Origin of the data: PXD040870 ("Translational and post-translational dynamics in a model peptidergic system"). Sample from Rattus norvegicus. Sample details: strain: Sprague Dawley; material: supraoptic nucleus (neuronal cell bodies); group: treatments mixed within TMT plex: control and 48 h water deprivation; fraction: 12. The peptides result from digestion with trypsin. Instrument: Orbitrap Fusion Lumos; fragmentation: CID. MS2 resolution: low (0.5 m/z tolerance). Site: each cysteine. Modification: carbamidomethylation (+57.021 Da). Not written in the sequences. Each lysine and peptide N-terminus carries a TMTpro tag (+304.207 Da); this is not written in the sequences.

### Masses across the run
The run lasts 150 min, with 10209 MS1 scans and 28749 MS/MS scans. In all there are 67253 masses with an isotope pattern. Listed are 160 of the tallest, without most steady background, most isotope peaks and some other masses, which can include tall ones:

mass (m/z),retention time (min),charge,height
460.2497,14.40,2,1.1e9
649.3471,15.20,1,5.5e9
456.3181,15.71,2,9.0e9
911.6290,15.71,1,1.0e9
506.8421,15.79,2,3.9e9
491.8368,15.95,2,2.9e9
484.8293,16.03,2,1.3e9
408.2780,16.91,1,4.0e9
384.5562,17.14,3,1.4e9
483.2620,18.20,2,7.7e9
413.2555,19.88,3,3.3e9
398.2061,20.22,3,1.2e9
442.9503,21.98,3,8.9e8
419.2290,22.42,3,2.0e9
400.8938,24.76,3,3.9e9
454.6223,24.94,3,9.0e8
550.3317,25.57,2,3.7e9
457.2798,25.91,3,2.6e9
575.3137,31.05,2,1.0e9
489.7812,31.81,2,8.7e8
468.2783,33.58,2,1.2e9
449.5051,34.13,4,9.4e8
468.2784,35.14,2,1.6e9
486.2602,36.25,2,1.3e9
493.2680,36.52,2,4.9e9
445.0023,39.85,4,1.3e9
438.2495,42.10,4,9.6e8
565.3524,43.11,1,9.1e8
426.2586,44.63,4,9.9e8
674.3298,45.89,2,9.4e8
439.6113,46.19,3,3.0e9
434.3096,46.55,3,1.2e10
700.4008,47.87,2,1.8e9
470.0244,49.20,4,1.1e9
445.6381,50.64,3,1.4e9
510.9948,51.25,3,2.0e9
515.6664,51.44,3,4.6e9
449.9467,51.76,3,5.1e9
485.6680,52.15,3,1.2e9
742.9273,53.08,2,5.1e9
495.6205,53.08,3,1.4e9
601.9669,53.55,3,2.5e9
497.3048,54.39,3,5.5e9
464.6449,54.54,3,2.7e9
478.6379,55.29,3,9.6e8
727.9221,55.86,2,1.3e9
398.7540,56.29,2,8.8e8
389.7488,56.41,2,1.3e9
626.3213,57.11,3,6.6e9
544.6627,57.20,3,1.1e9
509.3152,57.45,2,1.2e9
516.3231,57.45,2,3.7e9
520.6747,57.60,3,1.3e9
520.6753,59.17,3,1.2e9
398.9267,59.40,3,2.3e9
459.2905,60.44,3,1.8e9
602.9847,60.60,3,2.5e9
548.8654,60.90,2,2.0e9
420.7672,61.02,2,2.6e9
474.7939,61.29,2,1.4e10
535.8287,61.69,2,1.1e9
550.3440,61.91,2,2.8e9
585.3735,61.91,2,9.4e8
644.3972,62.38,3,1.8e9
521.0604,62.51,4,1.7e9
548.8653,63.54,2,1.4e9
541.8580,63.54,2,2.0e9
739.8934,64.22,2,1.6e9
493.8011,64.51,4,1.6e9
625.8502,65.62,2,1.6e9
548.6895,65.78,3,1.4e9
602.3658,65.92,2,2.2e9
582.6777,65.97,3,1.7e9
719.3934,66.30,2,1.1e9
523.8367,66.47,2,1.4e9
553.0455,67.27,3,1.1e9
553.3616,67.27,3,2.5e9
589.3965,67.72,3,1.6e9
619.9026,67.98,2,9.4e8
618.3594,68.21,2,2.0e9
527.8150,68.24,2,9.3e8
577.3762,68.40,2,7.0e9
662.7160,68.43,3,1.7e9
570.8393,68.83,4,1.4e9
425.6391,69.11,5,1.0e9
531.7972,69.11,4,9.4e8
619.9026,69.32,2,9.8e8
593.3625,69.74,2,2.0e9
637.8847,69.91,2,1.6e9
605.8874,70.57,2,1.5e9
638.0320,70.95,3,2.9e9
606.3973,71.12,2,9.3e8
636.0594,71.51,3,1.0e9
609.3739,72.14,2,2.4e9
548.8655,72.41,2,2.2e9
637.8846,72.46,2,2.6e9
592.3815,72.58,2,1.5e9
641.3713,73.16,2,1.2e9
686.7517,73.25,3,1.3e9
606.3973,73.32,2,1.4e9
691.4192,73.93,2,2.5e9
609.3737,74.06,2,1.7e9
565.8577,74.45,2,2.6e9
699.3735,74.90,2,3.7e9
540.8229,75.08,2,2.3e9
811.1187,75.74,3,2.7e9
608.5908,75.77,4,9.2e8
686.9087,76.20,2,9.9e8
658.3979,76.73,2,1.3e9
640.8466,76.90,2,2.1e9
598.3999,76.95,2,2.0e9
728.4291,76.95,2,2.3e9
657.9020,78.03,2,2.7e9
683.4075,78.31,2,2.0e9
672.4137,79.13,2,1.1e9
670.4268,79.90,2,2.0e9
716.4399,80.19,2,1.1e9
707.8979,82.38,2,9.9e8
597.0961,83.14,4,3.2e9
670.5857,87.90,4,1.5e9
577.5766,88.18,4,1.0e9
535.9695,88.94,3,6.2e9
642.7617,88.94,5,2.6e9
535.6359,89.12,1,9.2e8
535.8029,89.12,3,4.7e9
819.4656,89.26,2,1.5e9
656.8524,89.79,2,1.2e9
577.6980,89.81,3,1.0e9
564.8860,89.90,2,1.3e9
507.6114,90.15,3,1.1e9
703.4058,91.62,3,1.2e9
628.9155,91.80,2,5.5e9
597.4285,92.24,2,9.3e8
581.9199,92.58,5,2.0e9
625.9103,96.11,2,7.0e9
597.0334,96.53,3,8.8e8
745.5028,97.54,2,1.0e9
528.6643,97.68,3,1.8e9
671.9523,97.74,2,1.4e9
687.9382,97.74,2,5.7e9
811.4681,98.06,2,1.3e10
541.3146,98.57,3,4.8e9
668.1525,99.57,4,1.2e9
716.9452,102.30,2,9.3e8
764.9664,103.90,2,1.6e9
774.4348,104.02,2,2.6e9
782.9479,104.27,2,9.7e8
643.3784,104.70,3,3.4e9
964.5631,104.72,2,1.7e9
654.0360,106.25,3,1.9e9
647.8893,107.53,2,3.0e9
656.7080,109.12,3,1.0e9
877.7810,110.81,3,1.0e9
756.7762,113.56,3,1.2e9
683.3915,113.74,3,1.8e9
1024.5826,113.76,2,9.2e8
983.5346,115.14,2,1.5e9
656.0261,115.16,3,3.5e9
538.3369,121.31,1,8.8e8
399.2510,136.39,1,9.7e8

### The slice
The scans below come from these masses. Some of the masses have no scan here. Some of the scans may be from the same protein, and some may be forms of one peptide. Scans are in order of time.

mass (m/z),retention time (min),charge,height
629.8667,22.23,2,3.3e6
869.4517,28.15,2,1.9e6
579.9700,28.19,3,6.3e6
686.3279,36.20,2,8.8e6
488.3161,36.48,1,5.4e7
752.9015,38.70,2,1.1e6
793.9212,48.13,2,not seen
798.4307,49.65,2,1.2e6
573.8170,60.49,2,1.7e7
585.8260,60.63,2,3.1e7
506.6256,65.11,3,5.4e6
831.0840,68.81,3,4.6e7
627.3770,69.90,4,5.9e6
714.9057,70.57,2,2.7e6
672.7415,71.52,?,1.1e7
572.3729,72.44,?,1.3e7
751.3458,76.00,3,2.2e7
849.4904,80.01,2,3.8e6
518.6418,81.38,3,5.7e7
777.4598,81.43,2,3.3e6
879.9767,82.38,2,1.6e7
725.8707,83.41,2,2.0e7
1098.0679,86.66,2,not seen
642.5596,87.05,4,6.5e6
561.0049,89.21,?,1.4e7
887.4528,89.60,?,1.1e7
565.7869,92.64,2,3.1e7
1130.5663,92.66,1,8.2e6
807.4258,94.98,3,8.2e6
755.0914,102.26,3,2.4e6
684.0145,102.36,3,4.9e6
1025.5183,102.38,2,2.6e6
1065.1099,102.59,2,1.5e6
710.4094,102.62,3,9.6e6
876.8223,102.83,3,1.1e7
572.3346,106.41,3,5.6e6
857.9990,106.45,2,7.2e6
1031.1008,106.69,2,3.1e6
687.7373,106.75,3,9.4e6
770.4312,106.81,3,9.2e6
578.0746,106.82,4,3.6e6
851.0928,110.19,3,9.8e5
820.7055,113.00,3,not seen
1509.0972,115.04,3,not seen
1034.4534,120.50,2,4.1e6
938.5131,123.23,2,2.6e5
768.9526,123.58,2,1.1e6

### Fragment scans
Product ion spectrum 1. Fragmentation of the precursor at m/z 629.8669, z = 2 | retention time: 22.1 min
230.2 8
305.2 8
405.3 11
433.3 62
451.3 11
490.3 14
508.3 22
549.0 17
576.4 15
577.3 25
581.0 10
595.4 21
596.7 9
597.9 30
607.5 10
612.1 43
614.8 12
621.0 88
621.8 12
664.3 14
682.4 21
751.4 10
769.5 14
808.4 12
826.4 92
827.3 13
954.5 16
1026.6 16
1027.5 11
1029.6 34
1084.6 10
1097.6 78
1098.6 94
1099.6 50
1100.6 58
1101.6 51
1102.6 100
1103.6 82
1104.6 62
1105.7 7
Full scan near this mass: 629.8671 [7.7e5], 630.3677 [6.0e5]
Peptide call: QGSSSGK (prob. 99%)
From: Small G protein signaling modulator 2 (Sgsm2, A0A0U1RS33)
Fragment assignments: 405.3 -> a(1) | 433.3 -> b(1) | 451.3 -> y(1) | 490.3 -> b(2) | 508.3 -> y(2) | 577.3 -> b(3) | 595.4 -> y(3) | 621.0 -> parent-18^2 | 664.3 -> b(4) | 682.4 -> y(4) | 751.4 -> b(5) | 769.5 -> y(5) | 808.4 -> b(6) | 826.4 -> y(6) | 827.3 -> y(6) M+1

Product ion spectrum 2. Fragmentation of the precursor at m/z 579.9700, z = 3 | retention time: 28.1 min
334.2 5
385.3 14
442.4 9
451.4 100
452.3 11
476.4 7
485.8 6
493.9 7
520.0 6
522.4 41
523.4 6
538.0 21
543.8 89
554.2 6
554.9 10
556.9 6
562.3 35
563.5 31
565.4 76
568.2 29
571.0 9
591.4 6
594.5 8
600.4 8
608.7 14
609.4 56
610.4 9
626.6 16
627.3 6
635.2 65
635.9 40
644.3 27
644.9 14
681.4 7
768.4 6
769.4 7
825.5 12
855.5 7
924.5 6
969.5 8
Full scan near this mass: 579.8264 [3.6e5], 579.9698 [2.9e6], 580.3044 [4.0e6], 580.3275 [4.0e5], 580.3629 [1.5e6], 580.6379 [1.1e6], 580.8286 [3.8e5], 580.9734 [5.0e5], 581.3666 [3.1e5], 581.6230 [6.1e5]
Peptide call: TTSSSSNCSAK (prob. 99%)
From: EMAP like 2 (Eml2, A0A8L2QPN8)
Fragment assignments: 442.4 -> y(5)^2 | 451.4 -> y(1) | 452.3 -> y(1) M+1 | 476.4 -> b(7)-18^2 | 522.4 -> y(2) | 523.4 -> y(2) M+1 | 565.4 -> b(8)^2 | 591.4 -> y(3)-18 | 594.5 -> b(3) | 608.7 -> b(9)^2 | 609.4 -> y(3) | 610.4 -> y(3) M+1 | 635.2 -> b(10)-18^2 | 644.3 -> b(10)^2 | 681.4 -> b(4) | 768.4 -> b(5) | 769.4 -> y(4) | 855.5 -> b(6) | 969.5 -> b(7)

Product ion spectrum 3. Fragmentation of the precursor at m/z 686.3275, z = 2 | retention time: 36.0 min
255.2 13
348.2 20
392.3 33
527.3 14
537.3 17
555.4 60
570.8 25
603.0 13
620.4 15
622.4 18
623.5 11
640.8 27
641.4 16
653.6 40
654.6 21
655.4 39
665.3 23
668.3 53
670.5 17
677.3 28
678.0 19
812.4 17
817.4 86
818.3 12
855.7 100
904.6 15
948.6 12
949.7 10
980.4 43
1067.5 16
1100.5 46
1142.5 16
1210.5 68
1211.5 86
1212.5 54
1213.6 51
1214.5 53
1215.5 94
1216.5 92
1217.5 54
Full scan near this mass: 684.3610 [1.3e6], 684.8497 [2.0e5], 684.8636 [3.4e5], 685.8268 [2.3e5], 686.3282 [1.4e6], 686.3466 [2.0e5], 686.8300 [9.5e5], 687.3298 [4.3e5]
Peptide call: SYPCCQPR (prob. 99%)
From: EMAP like 2 (Eml2, A0A8L2QPN8)
Fragment assignments: 255.2 -> y(2)-17 | 392.3 -> b(1) | 527.3 -> a(2) | 537.3 -> b(2)-18 | 555.4 -> b(2) | 677.3 -> parent-18^2 | 812.4 -> b(4) | 817.4 -> y(6) | 818.3 -> y(6) M+1 | 980.4 -> y(7) | 1100.5 -> b(6)

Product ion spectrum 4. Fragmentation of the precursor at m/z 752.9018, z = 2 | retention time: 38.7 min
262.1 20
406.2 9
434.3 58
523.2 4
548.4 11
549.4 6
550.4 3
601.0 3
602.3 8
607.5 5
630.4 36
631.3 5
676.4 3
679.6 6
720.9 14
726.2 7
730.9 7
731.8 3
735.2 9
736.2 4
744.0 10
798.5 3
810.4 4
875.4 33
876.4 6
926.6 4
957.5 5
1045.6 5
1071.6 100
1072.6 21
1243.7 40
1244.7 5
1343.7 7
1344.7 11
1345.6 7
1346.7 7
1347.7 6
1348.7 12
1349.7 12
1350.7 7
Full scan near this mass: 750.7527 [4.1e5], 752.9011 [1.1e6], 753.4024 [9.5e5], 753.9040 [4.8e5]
Peptide call: EPVPAQTTDSR (prob. 99%)
From: Nucleoporin 214 (Nup214, D4ACK1)
Fragment assignments: 262.1 -> y(2) | 406.2 -> a(1) | 434.3 -> b(1) | 602.3 -> a(3) | 630.4 -> b(3) | 631.3 -> b(3) M+1 | 744.0 -> parent-18^2 | 798.5 -> b(5) | 875.4 -> y(8) | 876.4 -> y(8) M+1 | 926.6 -> b(6) | 957.5 -> y(9)-17 | 1071.6 -> y(10) | 1072.6 -> y(10) M+1 | 1243.7 -> b(9) | 1244.7 -> b(9) M+1

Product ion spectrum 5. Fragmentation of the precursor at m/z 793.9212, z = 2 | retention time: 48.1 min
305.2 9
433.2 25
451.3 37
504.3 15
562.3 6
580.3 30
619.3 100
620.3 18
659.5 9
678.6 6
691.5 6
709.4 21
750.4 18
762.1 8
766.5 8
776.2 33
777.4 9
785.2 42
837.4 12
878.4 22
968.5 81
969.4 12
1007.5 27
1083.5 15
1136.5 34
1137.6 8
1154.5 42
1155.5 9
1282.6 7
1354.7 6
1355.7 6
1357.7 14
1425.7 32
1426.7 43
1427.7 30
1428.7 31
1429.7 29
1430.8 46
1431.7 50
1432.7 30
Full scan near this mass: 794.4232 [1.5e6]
Peptide call: QADMQEEK (prob. 99%)
From: Aminopeptidase (Npepps, F1M9V7)
Fragment assignments: 433.2 -> b(1) | 451.3 -> y(1) | 504.3 -> b(2) | 562.3 -> y(2)-18 | 580.3 -> y(2) | 619.3 -> b(3) | 620.3 -> b(3) M+1 | 691.5 -> y(3)-18 | 709.4 -> y(3) | 750.4 -> b(4) | 785.2 -> parent-18^2 | 837.4 -> y(4) | 878.4 -> b(5) | 968.5 -> y(5) | 969.4 -> y(5) M+1 | 1007.5 -> b(6) | 1083.5 -> y(6) | 1136.5 -> b(7) | 1154.5 -> y(7) | 1155.5 -> y(7) M+1

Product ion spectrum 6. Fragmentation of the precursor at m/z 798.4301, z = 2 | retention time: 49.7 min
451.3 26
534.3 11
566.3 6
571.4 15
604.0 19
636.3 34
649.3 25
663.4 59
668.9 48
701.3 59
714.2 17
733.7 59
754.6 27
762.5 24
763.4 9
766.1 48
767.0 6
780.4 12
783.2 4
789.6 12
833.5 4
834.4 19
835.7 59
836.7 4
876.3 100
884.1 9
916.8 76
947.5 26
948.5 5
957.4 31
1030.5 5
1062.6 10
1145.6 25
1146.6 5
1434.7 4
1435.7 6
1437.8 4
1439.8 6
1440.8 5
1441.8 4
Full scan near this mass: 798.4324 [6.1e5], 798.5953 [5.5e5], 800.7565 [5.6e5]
Peptide call: GGDDGGAPVDK (prob. 99%)
From: WD repeat-containing protein 81 (Wdr81, D4A929)
Fragment assignments: 451.3 -> y(1) | 534.3 -> b(3) | 566.3 -> y(2) | 649.3 -> b(4) | 762.5 -> y(4) | 763.4 -> b(6) | 789.6 -> parent-18^2 | 833.5 -> y(5) | 834.4 -> b(7) | 947.5 -> y(7) | 948.5 -> y(7) M+1 | 1030.5 -> b(9) | 1062.6 -> y(8) | 1145.6 -> b(10) | 1146.6 -> b(10) M+1

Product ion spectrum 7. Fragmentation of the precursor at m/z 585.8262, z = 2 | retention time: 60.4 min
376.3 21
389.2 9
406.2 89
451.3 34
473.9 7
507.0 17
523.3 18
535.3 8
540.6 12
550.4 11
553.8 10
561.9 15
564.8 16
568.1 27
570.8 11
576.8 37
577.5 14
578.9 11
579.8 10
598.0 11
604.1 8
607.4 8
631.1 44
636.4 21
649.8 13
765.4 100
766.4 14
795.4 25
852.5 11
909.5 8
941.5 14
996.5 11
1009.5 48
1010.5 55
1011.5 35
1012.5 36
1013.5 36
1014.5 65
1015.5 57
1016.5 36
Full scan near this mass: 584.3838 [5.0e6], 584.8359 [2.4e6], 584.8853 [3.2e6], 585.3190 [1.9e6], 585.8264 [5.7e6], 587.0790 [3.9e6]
Peptide call: AFLESGSR (prob. 99%)
From: Rho GTPase activating protein 23 (Arhgap23, F1M2D4)
Fragment assignments: 376.3 -> b(1) | 389.2 -> y(4)-17 or y(7)-18^2 | 406.2 -> y(4) | 523.3 -> b(2) | 535.3 -> y(5) | 576.8 -> parent-18^2 | 636.4 -> b(3) | 765.4 -> b(4) | 766.4 -> b(4) M+1 | 795.4 -> y(7) | 852.5 -> b(5) | 909.5 -> b(6) | 996.5 -> b(7)

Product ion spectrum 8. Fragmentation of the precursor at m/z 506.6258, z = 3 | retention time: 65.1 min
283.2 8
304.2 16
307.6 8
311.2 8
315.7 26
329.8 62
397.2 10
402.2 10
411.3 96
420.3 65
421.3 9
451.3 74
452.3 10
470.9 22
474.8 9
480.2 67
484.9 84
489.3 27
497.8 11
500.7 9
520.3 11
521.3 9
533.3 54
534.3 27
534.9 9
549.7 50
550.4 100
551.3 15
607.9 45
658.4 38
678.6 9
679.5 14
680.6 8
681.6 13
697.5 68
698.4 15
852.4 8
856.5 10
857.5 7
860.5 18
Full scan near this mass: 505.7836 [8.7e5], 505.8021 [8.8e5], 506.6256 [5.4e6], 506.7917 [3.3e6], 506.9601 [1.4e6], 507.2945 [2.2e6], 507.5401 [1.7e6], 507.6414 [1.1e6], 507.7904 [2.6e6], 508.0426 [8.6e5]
Peptide call: DTHYFVK (prob. 99%)
From: Teneurin transmembrane protein 4 (Tenm4, A0ABK0LJN5)
Fragment assignments: 329.8 -> b(3)^2 | 402.2 -> b(4)-18^2 | 411.3 -> b(4)^2 | 420.3 -> b(1) | 421.3 -> b(1) M+1 | 451.3 -> y(1) | 452.3 -> y(1) M+1 | 484.9 -> b(5)^2 | 500.7 -> parent-18^3 | 533.3 -> y(2)-17 | 549.7 -> y(6)^2 | 550.4 -> y(2) | 551.3 -> y(2) M+1 | 658.4 -> b(3) | 697.5 -> y(3) | 698.4 -> y(3) M+1 | 860.5 -> y(4)

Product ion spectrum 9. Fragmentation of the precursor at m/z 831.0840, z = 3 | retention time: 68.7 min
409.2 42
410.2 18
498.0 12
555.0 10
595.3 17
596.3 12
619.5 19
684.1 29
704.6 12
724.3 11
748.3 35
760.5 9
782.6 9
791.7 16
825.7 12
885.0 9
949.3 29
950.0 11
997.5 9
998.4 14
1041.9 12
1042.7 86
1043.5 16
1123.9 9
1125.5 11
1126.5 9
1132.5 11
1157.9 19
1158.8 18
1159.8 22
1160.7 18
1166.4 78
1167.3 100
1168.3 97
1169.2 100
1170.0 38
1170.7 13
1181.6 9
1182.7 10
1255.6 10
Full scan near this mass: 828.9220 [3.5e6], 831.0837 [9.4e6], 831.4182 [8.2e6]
Peptide call: KQENEEQSWEADYAR (prob. 99%)
From: Caprin family member 2 (Caprin2, A0ABK0M449)
Fragment assignments: 409.2 -> y(3) | 498.0 -> b(3)^2 | 595.3 -> y(5) | 684.1 -> b(6)^2 | 724.3 -> y(6) | 748.3 -> b(7)^2 | 782.6 -> b(8)-18^2 | 791.7 -> b(8)^2 | 949.3 -> b(10)^2 | 997.5 -> y(8) | 1041.9 -> b(12)^2 | 1123.9 -> b(13)^2 | 1125.5 -> y(9) | 1126.5 -> y(9) M+1

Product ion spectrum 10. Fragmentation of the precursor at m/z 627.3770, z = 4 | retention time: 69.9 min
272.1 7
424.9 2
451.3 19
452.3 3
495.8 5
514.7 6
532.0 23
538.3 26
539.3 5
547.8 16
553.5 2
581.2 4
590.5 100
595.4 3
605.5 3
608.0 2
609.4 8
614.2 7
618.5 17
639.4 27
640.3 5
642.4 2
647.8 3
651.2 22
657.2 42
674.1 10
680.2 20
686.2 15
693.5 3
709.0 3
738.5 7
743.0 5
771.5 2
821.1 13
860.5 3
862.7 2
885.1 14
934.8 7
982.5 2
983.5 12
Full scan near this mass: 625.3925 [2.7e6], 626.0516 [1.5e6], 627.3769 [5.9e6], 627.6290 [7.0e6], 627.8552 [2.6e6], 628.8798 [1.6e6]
Peptide call: DKPHGEIVGVQVTSK (prob. 99%)
From: Sterile alpha motif domain containing 9 like (Samd9l, A0A8I6AKY8)
Fragment assignments: 451.3 -> y(1) | 452.3 -> y(1) M+1 | 538.3 -> y(2) | 539.3 -> y(2) M+1 | 547.8 -> b(10)^3 | 590.5 -> b(11)^3 | 639.4 -> y(3) | 640.3 -> y(3) M+1 | 657.2 -> b(13)^3 | 686.2 -> b(14)^3 | 693.5 -> b(7)^2 | 738.5 -> y(4) | 743.0 -> b(8)^2 | 771.5 -> b(9)^2 | 821.1 -> b(10)^2 | 885.1 -> b(11)^2 | 934.8 -> b(12)^2

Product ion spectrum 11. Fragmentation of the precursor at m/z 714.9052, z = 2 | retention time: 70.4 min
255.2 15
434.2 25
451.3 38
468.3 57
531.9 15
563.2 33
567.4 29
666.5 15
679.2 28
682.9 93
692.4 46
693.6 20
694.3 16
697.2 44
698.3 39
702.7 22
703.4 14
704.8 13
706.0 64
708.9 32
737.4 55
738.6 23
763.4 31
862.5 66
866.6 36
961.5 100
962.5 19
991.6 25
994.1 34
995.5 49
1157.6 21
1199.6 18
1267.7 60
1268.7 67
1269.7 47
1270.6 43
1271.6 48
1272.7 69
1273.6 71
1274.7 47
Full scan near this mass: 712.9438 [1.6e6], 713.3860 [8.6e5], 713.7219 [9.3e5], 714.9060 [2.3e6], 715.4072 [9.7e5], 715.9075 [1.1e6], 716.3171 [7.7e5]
Peptide call: EEEAVVPVPR (prob. 99%)
From: Nucleoporin 214 (Nup214, D4ACK1)
Fragment assignments: 255.2 -> y(2)-17 | 434.2 -> b(1) | 451.3 -> y(4)-17 | 468.3 -> y(4) | 563.2 -> b(2) | 567.4 -> y(5) | 666.5 -> y(6) | 692.4 -> b(3) | 693.6 -> b(3) M+1 | 706.0 -> parent-18^2 | 737.4 -> y(7) | 738.6 -> y(7) M+1 | 763.4 -> b(4) | 862.5 -> b(5) | 866.6 -> y(8) | 961.5 -> b(6) | 962.5 -> b(6) M+1 | 995.5 -> y(9) | 1157.6 -> b(8)

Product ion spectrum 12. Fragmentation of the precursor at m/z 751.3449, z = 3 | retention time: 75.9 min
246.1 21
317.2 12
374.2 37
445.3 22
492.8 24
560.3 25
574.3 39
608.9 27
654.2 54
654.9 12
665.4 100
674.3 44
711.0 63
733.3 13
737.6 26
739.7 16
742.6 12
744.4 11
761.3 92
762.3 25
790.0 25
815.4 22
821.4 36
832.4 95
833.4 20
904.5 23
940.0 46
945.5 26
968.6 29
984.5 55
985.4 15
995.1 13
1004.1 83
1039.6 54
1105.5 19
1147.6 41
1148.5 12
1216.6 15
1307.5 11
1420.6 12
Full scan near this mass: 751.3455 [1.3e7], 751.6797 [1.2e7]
Peptide call: EDSGQYYCIASNDAGAAR (prob. 99%)
From: Junctional adhesion molecule C (Jam3, Q68FQ2)
Fragment assignments: 246.1 -> y(2) | 317.2 -> y(3) | 374.2 -> y(4) | 445.3 -> y(5) | 492.8 -> b(6)^2 | 560.3 -> y(6) | 574.3 -> b(7)^2 | 674.3 -> y(7) | 711.0 -> b(9)^2 | 737.6 -> b(10)-18^2 | 744.4 -> y(8)-17 | 761.3 -> y(8) | 762.3 -> y(8) M+1 | 790.0 -> b(11)^2 | 815.4 -> y(9)-17 | 821.4 -> b(5) | 832.4 -> y(9) | 833.4 -> y(9) M+1 | 904.5 -> b(13)^2 | 940.0 -> b(14)^2 | 945.5 -> y(10) | 968.6 -> b(15)^2 | 984.5 -> b(6) | 985.4 -> b(6) M+1 | 995.1 -> b(16)-18^2 | 1004.1 -> b(16)^2 | 1039.6 -> b(17)^2 | 1105.5 -> y(11) | 1147.6 -> b(7) | 1148.5 -> b(7) M+1 | 1307.5 -> b(8) | 1420.6 -> b(9)

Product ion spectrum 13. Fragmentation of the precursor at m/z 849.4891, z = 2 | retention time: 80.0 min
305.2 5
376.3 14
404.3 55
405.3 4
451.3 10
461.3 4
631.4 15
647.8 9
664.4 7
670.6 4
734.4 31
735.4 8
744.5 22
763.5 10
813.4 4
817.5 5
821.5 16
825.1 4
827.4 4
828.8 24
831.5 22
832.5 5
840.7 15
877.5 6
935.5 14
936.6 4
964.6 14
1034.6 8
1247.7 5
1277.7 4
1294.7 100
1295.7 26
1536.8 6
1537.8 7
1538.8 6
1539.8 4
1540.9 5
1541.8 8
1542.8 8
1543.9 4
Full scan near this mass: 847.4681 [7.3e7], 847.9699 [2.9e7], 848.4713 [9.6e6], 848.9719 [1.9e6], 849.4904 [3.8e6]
Peptide call: VPYVNSPGEK (prob. 99%)
From: Prickle-like protein 1 (Prickle1, Q71QF9)
Fragment assignments: 376.3 -> a(1) | 404.3 -> b(1) | 405.3 -> b(1) M+1 | 451.3 -> y(1) | 647.8 -> y(9)^2 | 664.4 -> b(3) | 734.4 -> y(4) | 763.5 -> b(4) | 821.5 -> y(5) | 840.7 -> parent-18^2 | 877.5 -> b(5) | 935.5 -> y(6) | 964.6 -> b(6) | 1034.6 -> y(7) | 1247.7 -> b(9) | 1277.7 -> y(9)-17 | 1294.7 -> y(9) | 1295.7 -> y(9) M+1

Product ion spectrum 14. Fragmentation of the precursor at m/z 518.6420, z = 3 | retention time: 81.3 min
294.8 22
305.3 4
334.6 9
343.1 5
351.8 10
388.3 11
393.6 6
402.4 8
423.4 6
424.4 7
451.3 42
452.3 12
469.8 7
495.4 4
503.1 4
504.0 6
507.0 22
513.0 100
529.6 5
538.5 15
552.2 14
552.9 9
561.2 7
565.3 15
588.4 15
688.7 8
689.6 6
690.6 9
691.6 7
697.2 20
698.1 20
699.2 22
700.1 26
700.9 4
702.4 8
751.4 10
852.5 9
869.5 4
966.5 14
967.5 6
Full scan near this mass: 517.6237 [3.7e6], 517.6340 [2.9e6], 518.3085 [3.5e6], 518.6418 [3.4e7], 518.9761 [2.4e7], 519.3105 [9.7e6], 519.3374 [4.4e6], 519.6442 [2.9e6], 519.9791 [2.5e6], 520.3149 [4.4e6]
Peptide call: FIWTNHK (prob. 99%)
From: NADH dehydrogenase [ubiquinone] 1 alpha subcomplex subunit 12 (Ndufa12, F1LXA0)
Fragment assignments: 294.8 -> y(2)^2 | 351.8 -> y(3)^2 | 402.4 -> y(4)^2 | 424.4 -> a(1) | 451.3 -> y(1) | 495.4 -> y(5)^2 | 513.0 -> parent-18^3 | 552.2 -> b(6)^2 or y(6)^2 | 565.3 -> b(2) | 588.4 -> y(2) | 702.4 -> y(3) | 751.4 -> b(3) | 852.5 -> b(4) | 966.5 -> b(5) | 967.5 -> b(5) M+1

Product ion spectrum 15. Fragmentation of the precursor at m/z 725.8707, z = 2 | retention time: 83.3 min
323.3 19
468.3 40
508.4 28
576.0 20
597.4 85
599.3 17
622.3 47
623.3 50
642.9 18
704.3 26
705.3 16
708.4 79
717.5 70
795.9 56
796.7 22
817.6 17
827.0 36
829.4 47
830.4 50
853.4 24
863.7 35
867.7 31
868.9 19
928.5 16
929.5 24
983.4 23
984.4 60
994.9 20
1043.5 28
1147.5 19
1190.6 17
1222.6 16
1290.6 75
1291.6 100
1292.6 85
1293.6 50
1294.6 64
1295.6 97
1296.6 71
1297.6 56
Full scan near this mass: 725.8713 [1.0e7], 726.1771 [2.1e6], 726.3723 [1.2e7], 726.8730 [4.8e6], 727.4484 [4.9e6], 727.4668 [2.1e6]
Peptide call: YMTEVNFSR (prob. 65%)
From: Caprin family member 2 (Caprin2, A0ABK0M449), if the peptide is right
Fragment assignments: 468.3 -> b(1) | 599.3 -> b(2) | 622.3 -> y(5) | 829.4 -> b(4) | 928.5 -> b(5) | 983.4 -> y(8)

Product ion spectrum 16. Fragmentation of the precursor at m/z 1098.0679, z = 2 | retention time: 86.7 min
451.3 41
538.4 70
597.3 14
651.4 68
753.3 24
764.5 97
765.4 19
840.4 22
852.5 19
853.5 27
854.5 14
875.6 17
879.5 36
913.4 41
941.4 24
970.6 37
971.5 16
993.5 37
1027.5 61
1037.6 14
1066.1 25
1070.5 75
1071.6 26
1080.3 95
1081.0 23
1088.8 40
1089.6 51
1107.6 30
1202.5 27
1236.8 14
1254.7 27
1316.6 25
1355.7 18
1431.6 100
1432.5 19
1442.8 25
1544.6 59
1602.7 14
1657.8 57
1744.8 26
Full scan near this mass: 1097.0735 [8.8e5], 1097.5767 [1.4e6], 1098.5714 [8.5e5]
Peptide call: SNSCSTFNNDILSK (prob. 99%)
From: Nuclear receptor coactivator 7 (Ncoa7, F1LWN1)
Fragment assignments: 451.3 -> y(1) | 538.4 -> y(2) | 651.4 -> y(3) | 753.3 -> b(4) | 764.5 -> y(4) | 765.4 -> y(4) M+1 | 840.4 -> b(5) | 879.5 -> y(5) | 913.4 -> a(6) | 941.4 -> b(6) | 993.5 -> y(6) | 1070.5 -> b(7)-18 | 1071.6 -> b(7)-18 M+1 | 1088.8 -> parent-18^2 | 1107.6 -> y(7) | 1202.5 -> b(8) | 1236.8 -> y(8)-18 | 1254.7 -> y(8) | 1316.6 -> b(9) | 1355.7 -> y(9) | 1431.6 -> b(10) | 1432.5 -> b(10) M+1 | 1442.8 -> y(10) | 1544.6 -> b(11) | 1602.7 -> y(11) | 1657.8 -> b(12) | 1744.8 -> b(13)

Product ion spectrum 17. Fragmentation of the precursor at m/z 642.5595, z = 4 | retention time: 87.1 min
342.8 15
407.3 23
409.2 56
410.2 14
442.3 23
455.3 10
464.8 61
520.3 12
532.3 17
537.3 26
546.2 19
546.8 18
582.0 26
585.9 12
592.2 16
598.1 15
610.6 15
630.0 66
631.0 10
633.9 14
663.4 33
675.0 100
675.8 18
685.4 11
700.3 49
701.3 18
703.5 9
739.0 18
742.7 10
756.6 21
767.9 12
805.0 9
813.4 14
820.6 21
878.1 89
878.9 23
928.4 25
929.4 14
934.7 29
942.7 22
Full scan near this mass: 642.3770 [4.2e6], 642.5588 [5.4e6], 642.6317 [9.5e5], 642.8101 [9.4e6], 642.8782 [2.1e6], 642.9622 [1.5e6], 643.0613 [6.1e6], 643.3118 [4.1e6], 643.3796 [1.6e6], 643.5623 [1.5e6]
Peptide call: HLEEDYADAYQDLYQPHR (prob. 99%)
From: Voltage-dependent L-type calcium channel subunit beta-3 (Cacnb3, P54287)
Fragment assignments: 342.8 -> b(3)^2 | 409.2 -> y(3) | 410.2 -> y(3) M+1 | 442.3 -> b(1) | 464.8 -> b(5)^2 or y(7)^2 | 520.3 -> y(4)-17 | 537.3 -> y(4) | 546.2 -> b(6)^2 | 582.0 -> b(7)^2 | 610.6 -> y(9)^2 | 675.0 -> b(9)^2 | 700.3 -> y(5) | 701.3 -> y(5) M+1 | 703.5 -> y(11)^2 | 739.0 -> y(12)^2 | 756.6 -> b(10)^2 | 813.4 -> y(6) or b(4) | 820.6 -> y(13)^2 or b(11)^2 | 878.1 -> y(14)^2 or b(12)^2 | 928.4 -> y(7) or b(5) | 934.7 -> b(13)^2 | 942.7 -> y(15)^2

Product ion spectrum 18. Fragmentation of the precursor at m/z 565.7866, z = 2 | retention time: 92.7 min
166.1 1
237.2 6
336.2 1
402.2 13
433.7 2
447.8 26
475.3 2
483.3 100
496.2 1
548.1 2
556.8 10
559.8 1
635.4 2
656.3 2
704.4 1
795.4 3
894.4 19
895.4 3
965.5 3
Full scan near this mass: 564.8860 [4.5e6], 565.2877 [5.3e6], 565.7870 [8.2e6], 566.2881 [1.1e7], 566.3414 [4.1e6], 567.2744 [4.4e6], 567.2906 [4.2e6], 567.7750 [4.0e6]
Peptide call: AVCCVAF (prob. 99%)
From: EMAP like 2 (Eml2, A0A8L2QPN8)
Fragment assignments: 166.1 -> y(1) | 237.2 -> y(2) | 336.2 -> y(3) | 475.3 -> b(2) | 556.8 -> parent-18^2 | 635.4 -> b(3) | 795.4 -> b(4) | 894.4 -> b(5) | 895.4 -> b(5) M+1 | 965.5 -> b(6)

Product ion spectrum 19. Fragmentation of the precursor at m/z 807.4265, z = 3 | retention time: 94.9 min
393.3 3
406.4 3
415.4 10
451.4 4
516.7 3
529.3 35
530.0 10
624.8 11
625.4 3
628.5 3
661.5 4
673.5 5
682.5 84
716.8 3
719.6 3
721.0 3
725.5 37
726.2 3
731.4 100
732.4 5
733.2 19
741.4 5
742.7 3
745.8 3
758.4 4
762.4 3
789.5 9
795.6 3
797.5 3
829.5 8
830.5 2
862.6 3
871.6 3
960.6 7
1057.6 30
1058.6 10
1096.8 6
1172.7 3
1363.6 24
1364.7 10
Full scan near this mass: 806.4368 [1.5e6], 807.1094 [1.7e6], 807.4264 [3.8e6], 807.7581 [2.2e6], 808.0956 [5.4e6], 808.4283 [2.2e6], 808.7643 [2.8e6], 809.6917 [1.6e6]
Peptide call: WLHCMTDDPPTTKPL (prob. 99%)
From: NADH dehydrogenase [ubiquinone] 1 alpha subcomplex subunit 12 (Ndufa12, F1LXA0)
Fragment assignments: 451.4 -> b(4)^2 | 516.7 -> b(5)^2 | 529.3 -> y(7)^2 | 624.8 -> b(7)^2 | 661.5 -> y(3) | 682.5 -> b(8)^2 | 741.4 -> b(3) | 762.4 -> y(4) | 960.6 -> y(6) | 1057.6 -> y(7) | 1058.6 -> y(7) M+1 | 1096.8 -> b(13)^2 | 1172.7 -> y(8) | 1363.6 -> b(8) | 1364.7 -> b(8) M+1

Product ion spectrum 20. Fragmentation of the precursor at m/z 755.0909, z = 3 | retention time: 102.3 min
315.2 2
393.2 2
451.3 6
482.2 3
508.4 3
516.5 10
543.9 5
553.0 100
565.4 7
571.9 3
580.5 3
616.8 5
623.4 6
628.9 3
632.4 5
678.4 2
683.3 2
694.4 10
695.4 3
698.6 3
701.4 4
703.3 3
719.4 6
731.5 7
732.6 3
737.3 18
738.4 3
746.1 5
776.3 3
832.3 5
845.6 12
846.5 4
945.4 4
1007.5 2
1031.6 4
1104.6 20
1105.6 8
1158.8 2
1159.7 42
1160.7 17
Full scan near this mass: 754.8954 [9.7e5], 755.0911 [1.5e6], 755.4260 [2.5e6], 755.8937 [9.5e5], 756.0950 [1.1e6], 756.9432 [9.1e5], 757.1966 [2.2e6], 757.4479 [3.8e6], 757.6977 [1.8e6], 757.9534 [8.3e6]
Peptide call: TIIVNWQPPSEAN[Deamidated]GK (prob. 99%)
From: Neogenin (Neo1, P97603)
Fragment assignments: 451.3 -> y(1) | 508.4 -> y(2) | 516.5 -> b(6)^2 | 553.0 -> y(8)^2 | 580.5 -> b(7)^2 | 616.8 -> y(9)^2 | 623.4 -> y(3) | 628.9 -> b(8)^2 | 632.4 -> b(3) | 694.4 -> y(4) | 695.4 -> y(4) M+1 | 731.5 -> b(4) | 732.6 -> b(4) M+1 | 845.6 -> b(5) | 846.5 -> b(5) M+1 | 1007.5 -> y(7) | 1031.6 -> b(6) | 1104.6 -> y(8) | 1105.6 -> y(8) M+1 | 1159.7 -> b(7) | 1160.7 -> b(7) M+1

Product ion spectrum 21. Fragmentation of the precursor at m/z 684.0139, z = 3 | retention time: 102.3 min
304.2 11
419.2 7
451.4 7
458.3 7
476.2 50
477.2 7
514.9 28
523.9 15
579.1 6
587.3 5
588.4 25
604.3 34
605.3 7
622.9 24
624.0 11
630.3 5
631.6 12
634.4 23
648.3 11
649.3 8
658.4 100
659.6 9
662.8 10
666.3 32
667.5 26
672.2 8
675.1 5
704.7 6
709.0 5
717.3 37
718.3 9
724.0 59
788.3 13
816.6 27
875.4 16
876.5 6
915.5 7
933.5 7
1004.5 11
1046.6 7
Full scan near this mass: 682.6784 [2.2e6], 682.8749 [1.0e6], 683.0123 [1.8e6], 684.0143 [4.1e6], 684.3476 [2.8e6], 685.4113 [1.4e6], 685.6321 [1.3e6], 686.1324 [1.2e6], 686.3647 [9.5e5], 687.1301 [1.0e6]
Peptide call: SELPDSIESALQGDER (prob. 99%)
From: E3 ubiquitin-protein ligase (Hectd1, D3ZLS5)
Fragment assignments: 304.2 -> y(2) | 419.2 -> y(3) | 458.3 -> y(4)-18 | 476.2 -> y(4) | 477.2 -> y(4) M+1 | 523.9 -> b(7)^2 | 587.3 -> y(5)-17 | 588.4 -> b(8)^2 | 604.3 -> y(5) | 605.3 -> y(5) M+1 | 622.9 -> b(9)-18^2 | 634.4 -> b(3) | 658.4 -> b(10)-18^2 | 709.0 -> y(13)^2 | 717.3 -> y(6) | 718.3 -> y(6) M+1 | 724.0 -> b(11)^2 | 788.3 -> y(7) | 816.6 -> b(13)^2 | 875.4 -> y(8) | 876.5 -> y(8) M+1 | 915.5 -> b(6)-18 | 933.5 -> b(6) | 1004.5 -> y(9) | 1046.6 -> b(7)

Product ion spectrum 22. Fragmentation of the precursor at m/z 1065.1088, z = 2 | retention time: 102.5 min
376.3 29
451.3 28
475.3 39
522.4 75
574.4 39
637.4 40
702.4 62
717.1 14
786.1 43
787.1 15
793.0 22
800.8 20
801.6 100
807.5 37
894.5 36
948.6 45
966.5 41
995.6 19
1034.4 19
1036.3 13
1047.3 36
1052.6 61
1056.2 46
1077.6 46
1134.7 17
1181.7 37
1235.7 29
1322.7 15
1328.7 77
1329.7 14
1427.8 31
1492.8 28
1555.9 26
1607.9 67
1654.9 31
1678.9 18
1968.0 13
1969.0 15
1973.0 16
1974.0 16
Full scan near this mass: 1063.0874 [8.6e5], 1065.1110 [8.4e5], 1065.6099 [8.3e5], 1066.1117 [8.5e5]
Peptide call: AVVQVFEGTSGIDAK (prob. 99%)
From: V-type proton ATPase subunit B, brain isoform (Atp6v1b2, P62815)
Fragment assignments: 376.3 -> b(1) | 451.3 -> y(1) | 475.3 -> b(2) | 522.4 -> y(2) | 574.4 -> b(3) | 637.4 -> y(3) | 702.4 -> b(4) | 801.6 -> b(5) | 807.5 -> y(5) | 894.5 -> y(6) | 948.6 -> b(6) | 995.6 -> y(7) | 1052.6 -> y(8) | 1056.2 -> parent-18^2 | 1077.6 -> b(7) | 1134.7 -> b(8) | 1181.7 -> y(9) | 1235.7 -> b(9) | 1322.7 -> b(10) | 1328.7 -> y(10) | 1329.7 -> y(10) M+1 | 1427.8 -> y(11) | 1492.8 -> b(12) | 1555.9 -> y(12) | 1607.9 -> b(13) | 1654.9 -> y(13) | 1678.9 -> b(14)

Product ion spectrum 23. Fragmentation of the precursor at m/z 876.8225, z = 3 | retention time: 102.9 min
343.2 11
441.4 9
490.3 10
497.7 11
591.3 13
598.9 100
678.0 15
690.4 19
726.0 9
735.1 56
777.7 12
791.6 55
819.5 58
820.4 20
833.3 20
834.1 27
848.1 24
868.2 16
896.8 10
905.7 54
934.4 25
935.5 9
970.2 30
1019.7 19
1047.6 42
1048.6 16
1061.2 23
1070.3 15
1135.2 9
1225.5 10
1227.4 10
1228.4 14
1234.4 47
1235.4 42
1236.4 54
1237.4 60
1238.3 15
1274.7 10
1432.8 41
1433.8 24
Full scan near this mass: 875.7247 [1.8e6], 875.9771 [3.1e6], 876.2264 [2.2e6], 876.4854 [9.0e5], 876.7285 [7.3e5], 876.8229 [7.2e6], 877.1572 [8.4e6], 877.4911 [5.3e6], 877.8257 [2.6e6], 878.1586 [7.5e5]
Peptide call: KGSISDGTNILDEVTFPAR (prob. 99%)
From: Megalencephalic leukoencephalopathy with subcortical cysts 1 homolog (Human) (Predicted) (Mlc1, A6K7I4)
Fragment assignments: 343.2 -> y(3) | 441.4 -> b(3)^2 | 490.3 -> y(4) | 497.7 -> b(4)^2 | 591.3 -> y(5) | 598.9 -> b(6)^2 | 678.0 -> b(8)^2 | 690.4 -> y(6) | 726.0 -> b(9)-18^2 | 735.1 -> b(9)^2 | 791.6 -> b(10)^2 | 819.5 -> y(7) | 820.4 -> y(7) M+1 | 848.1 -> b(11)^2 | 905.7 -> b(12)^2 | 934.4 -> y(8) | 935.5 -> y(8) M+1 | 970.2 -> b(13)^2 | 1019.7 -> b(14)^2 | 1047.6 -> y(9) | 1048.6 -> y(9) M+1 | 1061.2 -> b(15)-18^2 | 1070.3 -> b(15)^2 | 1274.7 -> y(11) | 1432.8 -> y(13) | 1433.8 -> y(13) M+1

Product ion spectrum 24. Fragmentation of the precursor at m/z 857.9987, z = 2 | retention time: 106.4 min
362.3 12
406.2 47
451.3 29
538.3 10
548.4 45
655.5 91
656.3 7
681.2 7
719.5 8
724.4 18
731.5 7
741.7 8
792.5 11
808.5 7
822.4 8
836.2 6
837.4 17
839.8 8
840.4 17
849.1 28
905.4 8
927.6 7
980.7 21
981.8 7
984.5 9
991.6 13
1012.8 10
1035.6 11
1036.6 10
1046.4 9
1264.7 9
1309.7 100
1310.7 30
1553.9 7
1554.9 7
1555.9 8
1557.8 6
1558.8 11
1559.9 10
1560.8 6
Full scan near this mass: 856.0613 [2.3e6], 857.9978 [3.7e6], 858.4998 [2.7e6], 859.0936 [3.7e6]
Peptide call: TPPMFLCIK (prob. 99%)
From: Nuclear receptor coactivator 7 (Ncoa7, F1LWN1)
Fragment assignments: 406.2 -> b(1) | 451.3 -> y(1) | 655.5 -> y(8)^2 | 724.4 -> y(3) | 731.5 -> b(4) | 837.4 -> y(4) | 849.1 -> parent-18^2 | 984.5 -> y(5) | 991.6 -> b(6) | 1264.7 -> b(8) | 1309.7 -> y(8) | 1310.7 -> y(8) M+1

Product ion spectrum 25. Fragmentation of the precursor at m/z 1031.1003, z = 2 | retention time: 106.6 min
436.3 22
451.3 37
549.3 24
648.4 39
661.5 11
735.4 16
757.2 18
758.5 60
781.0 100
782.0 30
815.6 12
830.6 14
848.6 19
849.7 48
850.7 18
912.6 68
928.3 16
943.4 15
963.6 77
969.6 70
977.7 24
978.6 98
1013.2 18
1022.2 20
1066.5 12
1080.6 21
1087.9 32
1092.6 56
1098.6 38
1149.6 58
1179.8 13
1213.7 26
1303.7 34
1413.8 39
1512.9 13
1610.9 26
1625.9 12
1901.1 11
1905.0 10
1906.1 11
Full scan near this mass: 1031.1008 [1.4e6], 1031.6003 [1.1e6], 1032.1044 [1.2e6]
Peptide call: MLVSLDEGPGPPIK (prob. 99%)
From: ubiquitinyl hydrolase 1 (Usp9x, A0A0G2K2C7)
Fragment assignments: 436.3 -> b(1) | 451.3 -> y(1) | 549.3 -> b(2) | 648.4 -> b(3) | 661.5 -> y(3) | 735.4 -> b(4) | 757.2 -> y(12)^2 | 758.5 -> y(4) | 815.6 -> y(5) | 830.6 -> b(5)-18 | 848.6 -> b(5) | 912.6 -> y(6) | 963.6 -> b(6) | 969.6 -> y(7) | 1022.2 -> parent-18^2 | 1080.6 -> y(8)-18 | 1092.6 -> b(7) | 1098.6 -> y(8) | 1149.6 -> b(8) | 1213.7 -> y(9) | 1303.7 -> b(10) | 1413.8 -> y(11) | 1512.9 -> y(12) | 1610.9 -> b(13) | 1625.9 -> y(13)

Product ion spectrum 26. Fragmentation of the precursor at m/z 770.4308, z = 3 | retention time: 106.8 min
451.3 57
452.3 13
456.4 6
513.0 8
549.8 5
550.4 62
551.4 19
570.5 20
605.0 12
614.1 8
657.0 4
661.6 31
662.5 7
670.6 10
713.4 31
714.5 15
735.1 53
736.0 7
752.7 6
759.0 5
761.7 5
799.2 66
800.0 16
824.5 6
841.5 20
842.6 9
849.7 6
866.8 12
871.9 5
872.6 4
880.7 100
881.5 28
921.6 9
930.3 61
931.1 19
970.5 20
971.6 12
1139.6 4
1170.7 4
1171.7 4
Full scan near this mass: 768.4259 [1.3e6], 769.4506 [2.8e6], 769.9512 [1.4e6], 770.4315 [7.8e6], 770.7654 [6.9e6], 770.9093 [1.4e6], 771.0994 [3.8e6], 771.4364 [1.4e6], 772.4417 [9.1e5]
Peptide call: NHQNLLDSLEQYVK (prob. 99%)
From: ubiquitinyl hydrolase 1 (Usp9x, A0A0G2K2C7)
Fragment assignments: 451.3 -> y(1) | 452.3 -> y(1) M+1 | 456.4 -> b(5)^2 | 513.0 -> b(6)^2 | 550.4 -> y(2) | 551.4 -> y(2) M+1 | 570.5 -> b(7)^2 | 605.0 -> b(8)-18^2 | 614.1 -> b(8)^2 | 661.6 -> b(9)-18^2 | 670.6 -> b(9)^2 | 713.4 -> y(3) | 714.5 -> y(3) M+1 | 735.1 -> b(10)^2 | 799.2 -> b(11)^2 | 824.5 -> y(4)-17 | 841.5 -> y(4) | 842.6 -> y(4) M+1 | 880.7 -> b(12)^2 | 930.3 -> b(13)^2 | 970.5 -> y(5) | 971.6 -> y(5) M+1 | 1139.6 -> b(7) | 1170.7 -> y(7) | 1171.7 -> y(7) M+1

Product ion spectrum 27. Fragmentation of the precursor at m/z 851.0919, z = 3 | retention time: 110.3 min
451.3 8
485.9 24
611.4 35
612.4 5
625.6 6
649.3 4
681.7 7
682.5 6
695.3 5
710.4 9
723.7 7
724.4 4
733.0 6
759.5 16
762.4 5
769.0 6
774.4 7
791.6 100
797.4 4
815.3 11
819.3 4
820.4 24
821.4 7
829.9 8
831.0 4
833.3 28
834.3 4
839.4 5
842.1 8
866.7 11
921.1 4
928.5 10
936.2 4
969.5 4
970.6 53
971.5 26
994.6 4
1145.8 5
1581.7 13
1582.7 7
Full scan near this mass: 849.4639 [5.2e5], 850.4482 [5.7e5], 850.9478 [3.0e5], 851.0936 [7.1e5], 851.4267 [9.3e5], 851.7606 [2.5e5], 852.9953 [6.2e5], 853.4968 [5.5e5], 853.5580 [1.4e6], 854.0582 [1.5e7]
Peptide call: WN[Deamidated]DVPCNYNLPYVCK (prob. 60%); else WNDVPCN[Deamidated]YNLPYVCK (prob. 10%); else WNDVPCNYN[Deamidated]LPYVCK (prob. 10%)
Positional isomers that this scan does not fully resolve.
From: Neurocan core protein (Ncan, P55067)
Fragment assignments for the first candidate: 451.3 -> y(1) | 485.9 -> y(5)^2 | 611.4 -> y(2) | 612.4 -> y(2) M+1 | 710.4 -> y(3) | 791.6 -> b(10)^2 | 820.4 -> b(4) | 821.4 -> b(4) M+1 | 866.7 -> y(11)^2 | 970.6 -> y(5) | 971.5 -> y(5) M+1 | 1581.7 -> b(10) | 1582.7 -> b(10) M+1

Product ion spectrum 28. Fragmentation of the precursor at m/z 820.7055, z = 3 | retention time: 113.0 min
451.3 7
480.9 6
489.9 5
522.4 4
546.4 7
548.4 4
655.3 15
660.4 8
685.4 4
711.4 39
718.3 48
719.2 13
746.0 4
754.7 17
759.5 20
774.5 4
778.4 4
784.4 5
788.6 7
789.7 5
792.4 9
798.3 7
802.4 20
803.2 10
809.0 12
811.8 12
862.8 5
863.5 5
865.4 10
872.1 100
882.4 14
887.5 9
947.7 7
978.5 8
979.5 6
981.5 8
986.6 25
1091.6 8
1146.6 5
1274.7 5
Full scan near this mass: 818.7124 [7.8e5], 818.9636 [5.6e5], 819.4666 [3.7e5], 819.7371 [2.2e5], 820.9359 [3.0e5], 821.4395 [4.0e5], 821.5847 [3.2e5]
Peptide call: TDLGTWLCDDNFPDDESR (prob. 90%)
From: E3 ubiquitin-protein ligase (Hectd1, D3ZLS5)
Fragment assignments: 685.4 -> y(11)^2 | 718.3 -> y(6) | 719.2 -> y(6) M+1 | 774.5 -> b(5)-18 | 792.4 -> b(5) | 865.4 -> y(7) | 872.1 -> b(12)^2 | 978.5 -> b(6) | 1091.6 -> b(7)

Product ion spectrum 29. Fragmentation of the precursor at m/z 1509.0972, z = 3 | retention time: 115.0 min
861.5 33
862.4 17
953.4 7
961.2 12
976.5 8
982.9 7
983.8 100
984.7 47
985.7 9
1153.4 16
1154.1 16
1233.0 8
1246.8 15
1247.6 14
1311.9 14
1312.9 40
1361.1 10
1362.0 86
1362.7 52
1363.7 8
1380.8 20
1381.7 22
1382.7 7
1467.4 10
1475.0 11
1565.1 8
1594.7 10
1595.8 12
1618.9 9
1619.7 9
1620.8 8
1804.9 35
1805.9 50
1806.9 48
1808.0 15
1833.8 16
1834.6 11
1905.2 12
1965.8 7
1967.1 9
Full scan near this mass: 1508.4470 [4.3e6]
Peptide call: KFCASGPYVGEDCPQWMVPITISTSEDPNQAK (prob. 90%)
From: Aminopeptidase (Npepps, F1M9V7)
Fragment assignments: 861.5 -> y(5) | 862.4 -> y(5) M+1 | 976.5 -> y(6) | 1153.4 -> b(15)^2 | 1311.9 -> b(17)^2 | 1361.1 -> y(21)^2 or b(18)^2 | 1380.8 -> y(10) | 1594.7 -> y(12) | 1618.9 -> b(9) | 1619.7 -> b(9) M+1 | 1804.9 -> y(14) or b(11)

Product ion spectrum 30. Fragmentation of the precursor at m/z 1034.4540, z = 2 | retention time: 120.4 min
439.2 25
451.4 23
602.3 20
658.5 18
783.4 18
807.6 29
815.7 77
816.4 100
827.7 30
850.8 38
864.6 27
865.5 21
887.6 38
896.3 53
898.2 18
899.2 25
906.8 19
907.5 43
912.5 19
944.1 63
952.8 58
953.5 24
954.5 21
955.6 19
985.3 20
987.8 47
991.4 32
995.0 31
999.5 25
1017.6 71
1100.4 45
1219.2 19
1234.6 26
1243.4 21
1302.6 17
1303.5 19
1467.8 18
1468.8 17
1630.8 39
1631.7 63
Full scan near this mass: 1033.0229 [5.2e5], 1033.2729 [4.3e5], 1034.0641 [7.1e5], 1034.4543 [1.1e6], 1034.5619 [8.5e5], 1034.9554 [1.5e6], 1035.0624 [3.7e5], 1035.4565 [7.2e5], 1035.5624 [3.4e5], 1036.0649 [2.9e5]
Peptide call: SDFEENGSMDNVCLF (prob. 75%)
From: V-type proton ATPase subunit B, brain isoform (Atp6v1b2, P62815), if the peptide is right
Fragment assignments: 439.2 -> y(3) | 783.4 -> b(4) | 898.2 -> y(7) | 912.5 -> b(5) | 985.3 -> y(8)

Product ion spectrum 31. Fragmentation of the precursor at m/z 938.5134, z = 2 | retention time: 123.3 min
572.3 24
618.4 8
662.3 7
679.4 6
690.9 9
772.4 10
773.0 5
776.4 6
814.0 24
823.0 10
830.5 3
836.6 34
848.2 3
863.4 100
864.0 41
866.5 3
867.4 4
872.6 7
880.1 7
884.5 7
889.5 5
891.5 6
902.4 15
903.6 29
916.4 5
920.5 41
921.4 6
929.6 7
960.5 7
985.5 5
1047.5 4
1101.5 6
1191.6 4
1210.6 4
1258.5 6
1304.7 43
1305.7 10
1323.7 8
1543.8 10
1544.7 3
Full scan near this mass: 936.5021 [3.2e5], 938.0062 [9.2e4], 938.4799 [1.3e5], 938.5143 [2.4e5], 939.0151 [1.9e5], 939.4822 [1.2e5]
Peptide call: SLISWGQDLPAQASV (prob. 65%)
From: DDRGK domain-containing protein 1 (Ddrgk1, D3ZAS9), if the peptide is right
Fragment assignments: 572.3 -> y(6) | 618.4 -> b(3) | 863.4 -> a(5) | 891.5 -> b(5) | 920.5 -> a(6) | 929.6 -> parent-18^2 | 985.5 -> y(10) | 1191.6 -> b(8) | 1258.5 -> y(12) | 1304.7 -> b(9) | 1305.7 -> b(9) M+1

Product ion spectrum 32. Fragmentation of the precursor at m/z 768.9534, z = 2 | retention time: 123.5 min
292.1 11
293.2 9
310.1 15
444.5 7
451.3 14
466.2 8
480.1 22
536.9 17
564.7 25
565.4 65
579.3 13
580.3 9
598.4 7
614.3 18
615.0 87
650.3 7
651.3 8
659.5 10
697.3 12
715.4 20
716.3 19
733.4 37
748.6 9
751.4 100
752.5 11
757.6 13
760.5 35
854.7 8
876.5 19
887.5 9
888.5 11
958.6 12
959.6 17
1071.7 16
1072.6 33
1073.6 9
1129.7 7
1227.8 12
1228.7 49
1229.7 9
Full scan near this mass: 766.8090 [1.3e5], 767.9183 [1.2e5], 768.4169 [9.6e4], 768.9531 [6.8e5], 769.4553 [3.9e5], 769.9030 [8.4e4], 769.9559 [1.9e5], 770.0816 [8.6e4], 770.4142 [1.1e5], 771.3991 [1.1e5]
Peptide call: LVLEGAALGVQY (prob. 80%)
From: Gap junction protein (Gjc3, F1LPT0), if the peptide is right
Fragment assignments: 292.1 -> y(2)-18 | 310.1 -> y(2) | 466.2 -> y(4) | 579.3 -> y(5) | 650.3 -> y(6) | 887.5 -> b(6) | 958.6 -> b(7) | 1071.7 -> b(8) | 1227.8 -> b(10)

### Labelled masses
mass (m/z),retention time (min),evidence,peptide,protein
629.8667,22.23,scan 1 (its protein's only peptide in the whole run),QGSSSGK,Sgsm2 (rests on one peptide)
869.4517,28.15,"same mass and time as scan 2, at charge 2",TTSSSSNCSAK,Eml2
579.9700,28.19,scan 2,TTSSSSNCSAK,Eml2
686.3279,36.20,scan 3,SYPCCQPR,Eml2
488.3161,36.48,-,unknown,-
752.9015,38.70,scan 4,EPVPAQTTDSR,Nup214
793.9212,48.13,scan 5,QADMQEEK,Npepps
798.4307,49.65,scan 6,GGDDGGAPVDK,Wdr81
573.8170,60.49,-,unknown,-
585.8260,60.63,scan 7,AFLESGSR,Arhgap23
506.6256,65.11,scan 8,DTHYFVK,Tenm4
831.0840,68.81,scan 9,KQENEEQSWEADYAR,Caprin2
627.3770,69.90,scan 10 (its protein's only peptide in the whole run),DKPHGEIVGVQVTSK,Samd9l (rests on one peptide)
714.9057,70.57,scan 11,EEEAVVPVPR,Nup214
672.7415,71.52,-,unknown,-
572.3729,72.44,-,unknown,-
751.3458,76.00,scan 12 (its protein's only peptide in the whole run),EDSGQYYCIASNDAGAAR,Jam3 (rests on one peptide)
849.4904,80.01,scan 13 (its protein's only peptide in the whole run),VPYVNSPGEK,Prickle1 (rests on one peptide)
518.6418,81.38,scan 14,FIWTNHK,Ndufa12
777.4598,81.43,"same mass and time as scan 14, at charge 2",FIWTNHK,Ndufa12
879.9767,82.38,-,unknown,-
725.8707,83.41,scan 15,YMTEVNFSR (uncertain),"Caprin2, if the peptide is right"
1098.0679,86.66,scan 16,SNSCSTFNNDILSK,Ncoa7
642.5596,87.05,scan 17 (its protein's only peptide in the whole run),HLEEDYADAYQDLYQPHR,Cacnb3 (rests on one peptide)
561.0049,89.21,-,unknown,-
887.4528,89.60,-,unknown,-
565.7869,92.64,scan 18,AVCCVAF,Eml2
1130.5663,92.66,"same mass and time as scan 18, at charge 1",AVCCVAF,Eml2
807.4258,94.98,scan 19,WLHCMTDDPPTTKPL,Ndufa12
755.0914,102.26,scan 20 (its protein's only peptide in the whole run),TIIVNWQPPSEAN[Deamidated]GK,Neo1 (rests on one peptide)
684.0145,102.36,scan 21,SELPDSIESALQGDER,Hectd1
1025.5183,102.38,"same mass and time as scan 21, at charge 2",SELPDSIESALQGDER,Hectd1
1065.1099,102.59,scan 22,AVVQVFEGTSGIDAK,Atp6v1b2
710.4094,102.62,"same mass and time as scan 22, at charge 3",AVVQVFEGTSGIDAK,Atp6v1b2
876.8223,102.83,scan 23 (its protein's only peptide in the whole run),KGSISDGTNILDEVTFPAR,Mlc1 (rests on one peptide)
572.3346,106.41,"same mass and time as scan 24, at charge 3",TPPMFLCIK,Ncoa7
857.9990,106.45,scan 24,TPPMFLCIK,Ncoa7
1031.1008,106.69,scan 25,MLVSLDEGPGPPIK,Usp9x
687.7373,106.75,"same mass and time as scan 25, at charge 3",MLVSLDEGPGPPIK,Usp9x
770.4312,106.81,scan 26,NHQNLLDSLEQYVK,Usp9x
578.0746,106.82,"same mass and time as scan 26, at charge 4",NHQNLLDSLEQYVK,Usp9x
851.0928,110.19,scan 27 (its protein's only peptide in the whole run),WN[Deamidated]DVPCNYNLPYVCK (site uncertain),Ncan (rests on one peptide)
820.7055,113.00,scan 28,TDLGTWLCDDNFPDDESR,Hectd1
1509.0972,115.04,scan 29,KFCASGPYVGEDCPQWMVPITISTSEDPNQAK,Npepps
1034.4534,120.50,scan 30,SDFEENGSMDNVCLF (uncertain),"Atp6v1b2, if the peptide is right"
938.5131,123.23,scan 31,SLISWGQDLPAQASV (uncertain),"Ddrgk1, if the peptide is right"
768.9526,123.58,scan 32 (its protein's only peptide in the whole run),LVLEGAALGVQY (uncertain),"Gjc3, if the peptide is right (rests on one peptide)"

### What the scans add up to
- Scans 2, 3 and 18: 3 peptides of EMAP like 2 (Eml2, A0A8L2QPN8). These scans cover residues 186-196, 353-359 and 793-800 of its 841 residues.
- Scans 4 and 11: 2 peptides of Nucleoporin 214 (Nup214, D4ACK1). These scans cover residues 1074-1083 and 1611-1621 of its 2143 residues.
- Scans 5 and 29: 2 peptides of Aminopeptidase (Npepps, F1M9V7). These scans cover residues 526-557 and 770-777 of its 920 residues.
- Scans 14 and 19: 2 peptides of NADH dehydrogenase [ubiquinone] 1 alpha subcomplex subunit 12 (Ndufa12, F1LXA0). These scans cover residues 93-107 and 112-118 of its 149 residues.
- Scans 16 and 24: 2 peptides of Nuclear receptor coactivator 7 (Ncoa7, F1LWN1). These scans cover residues 655-663 and 917-930 of its 968 residues.
- Scans 21 and 28: 2 peptides of E3 ubiquitin-protein ligase (Hectd1, D3ZLS5). These scans cover residues 300-315 and 2188-2205 of its 2610 residues.
- Scans 25 and 26: 2 peptides of ubiquitinyl hydrolase 1 (Usp9x, A0A0G2K2C7). These scans cover residues 1751-1764 and 2211-2224 of its 2559 residues.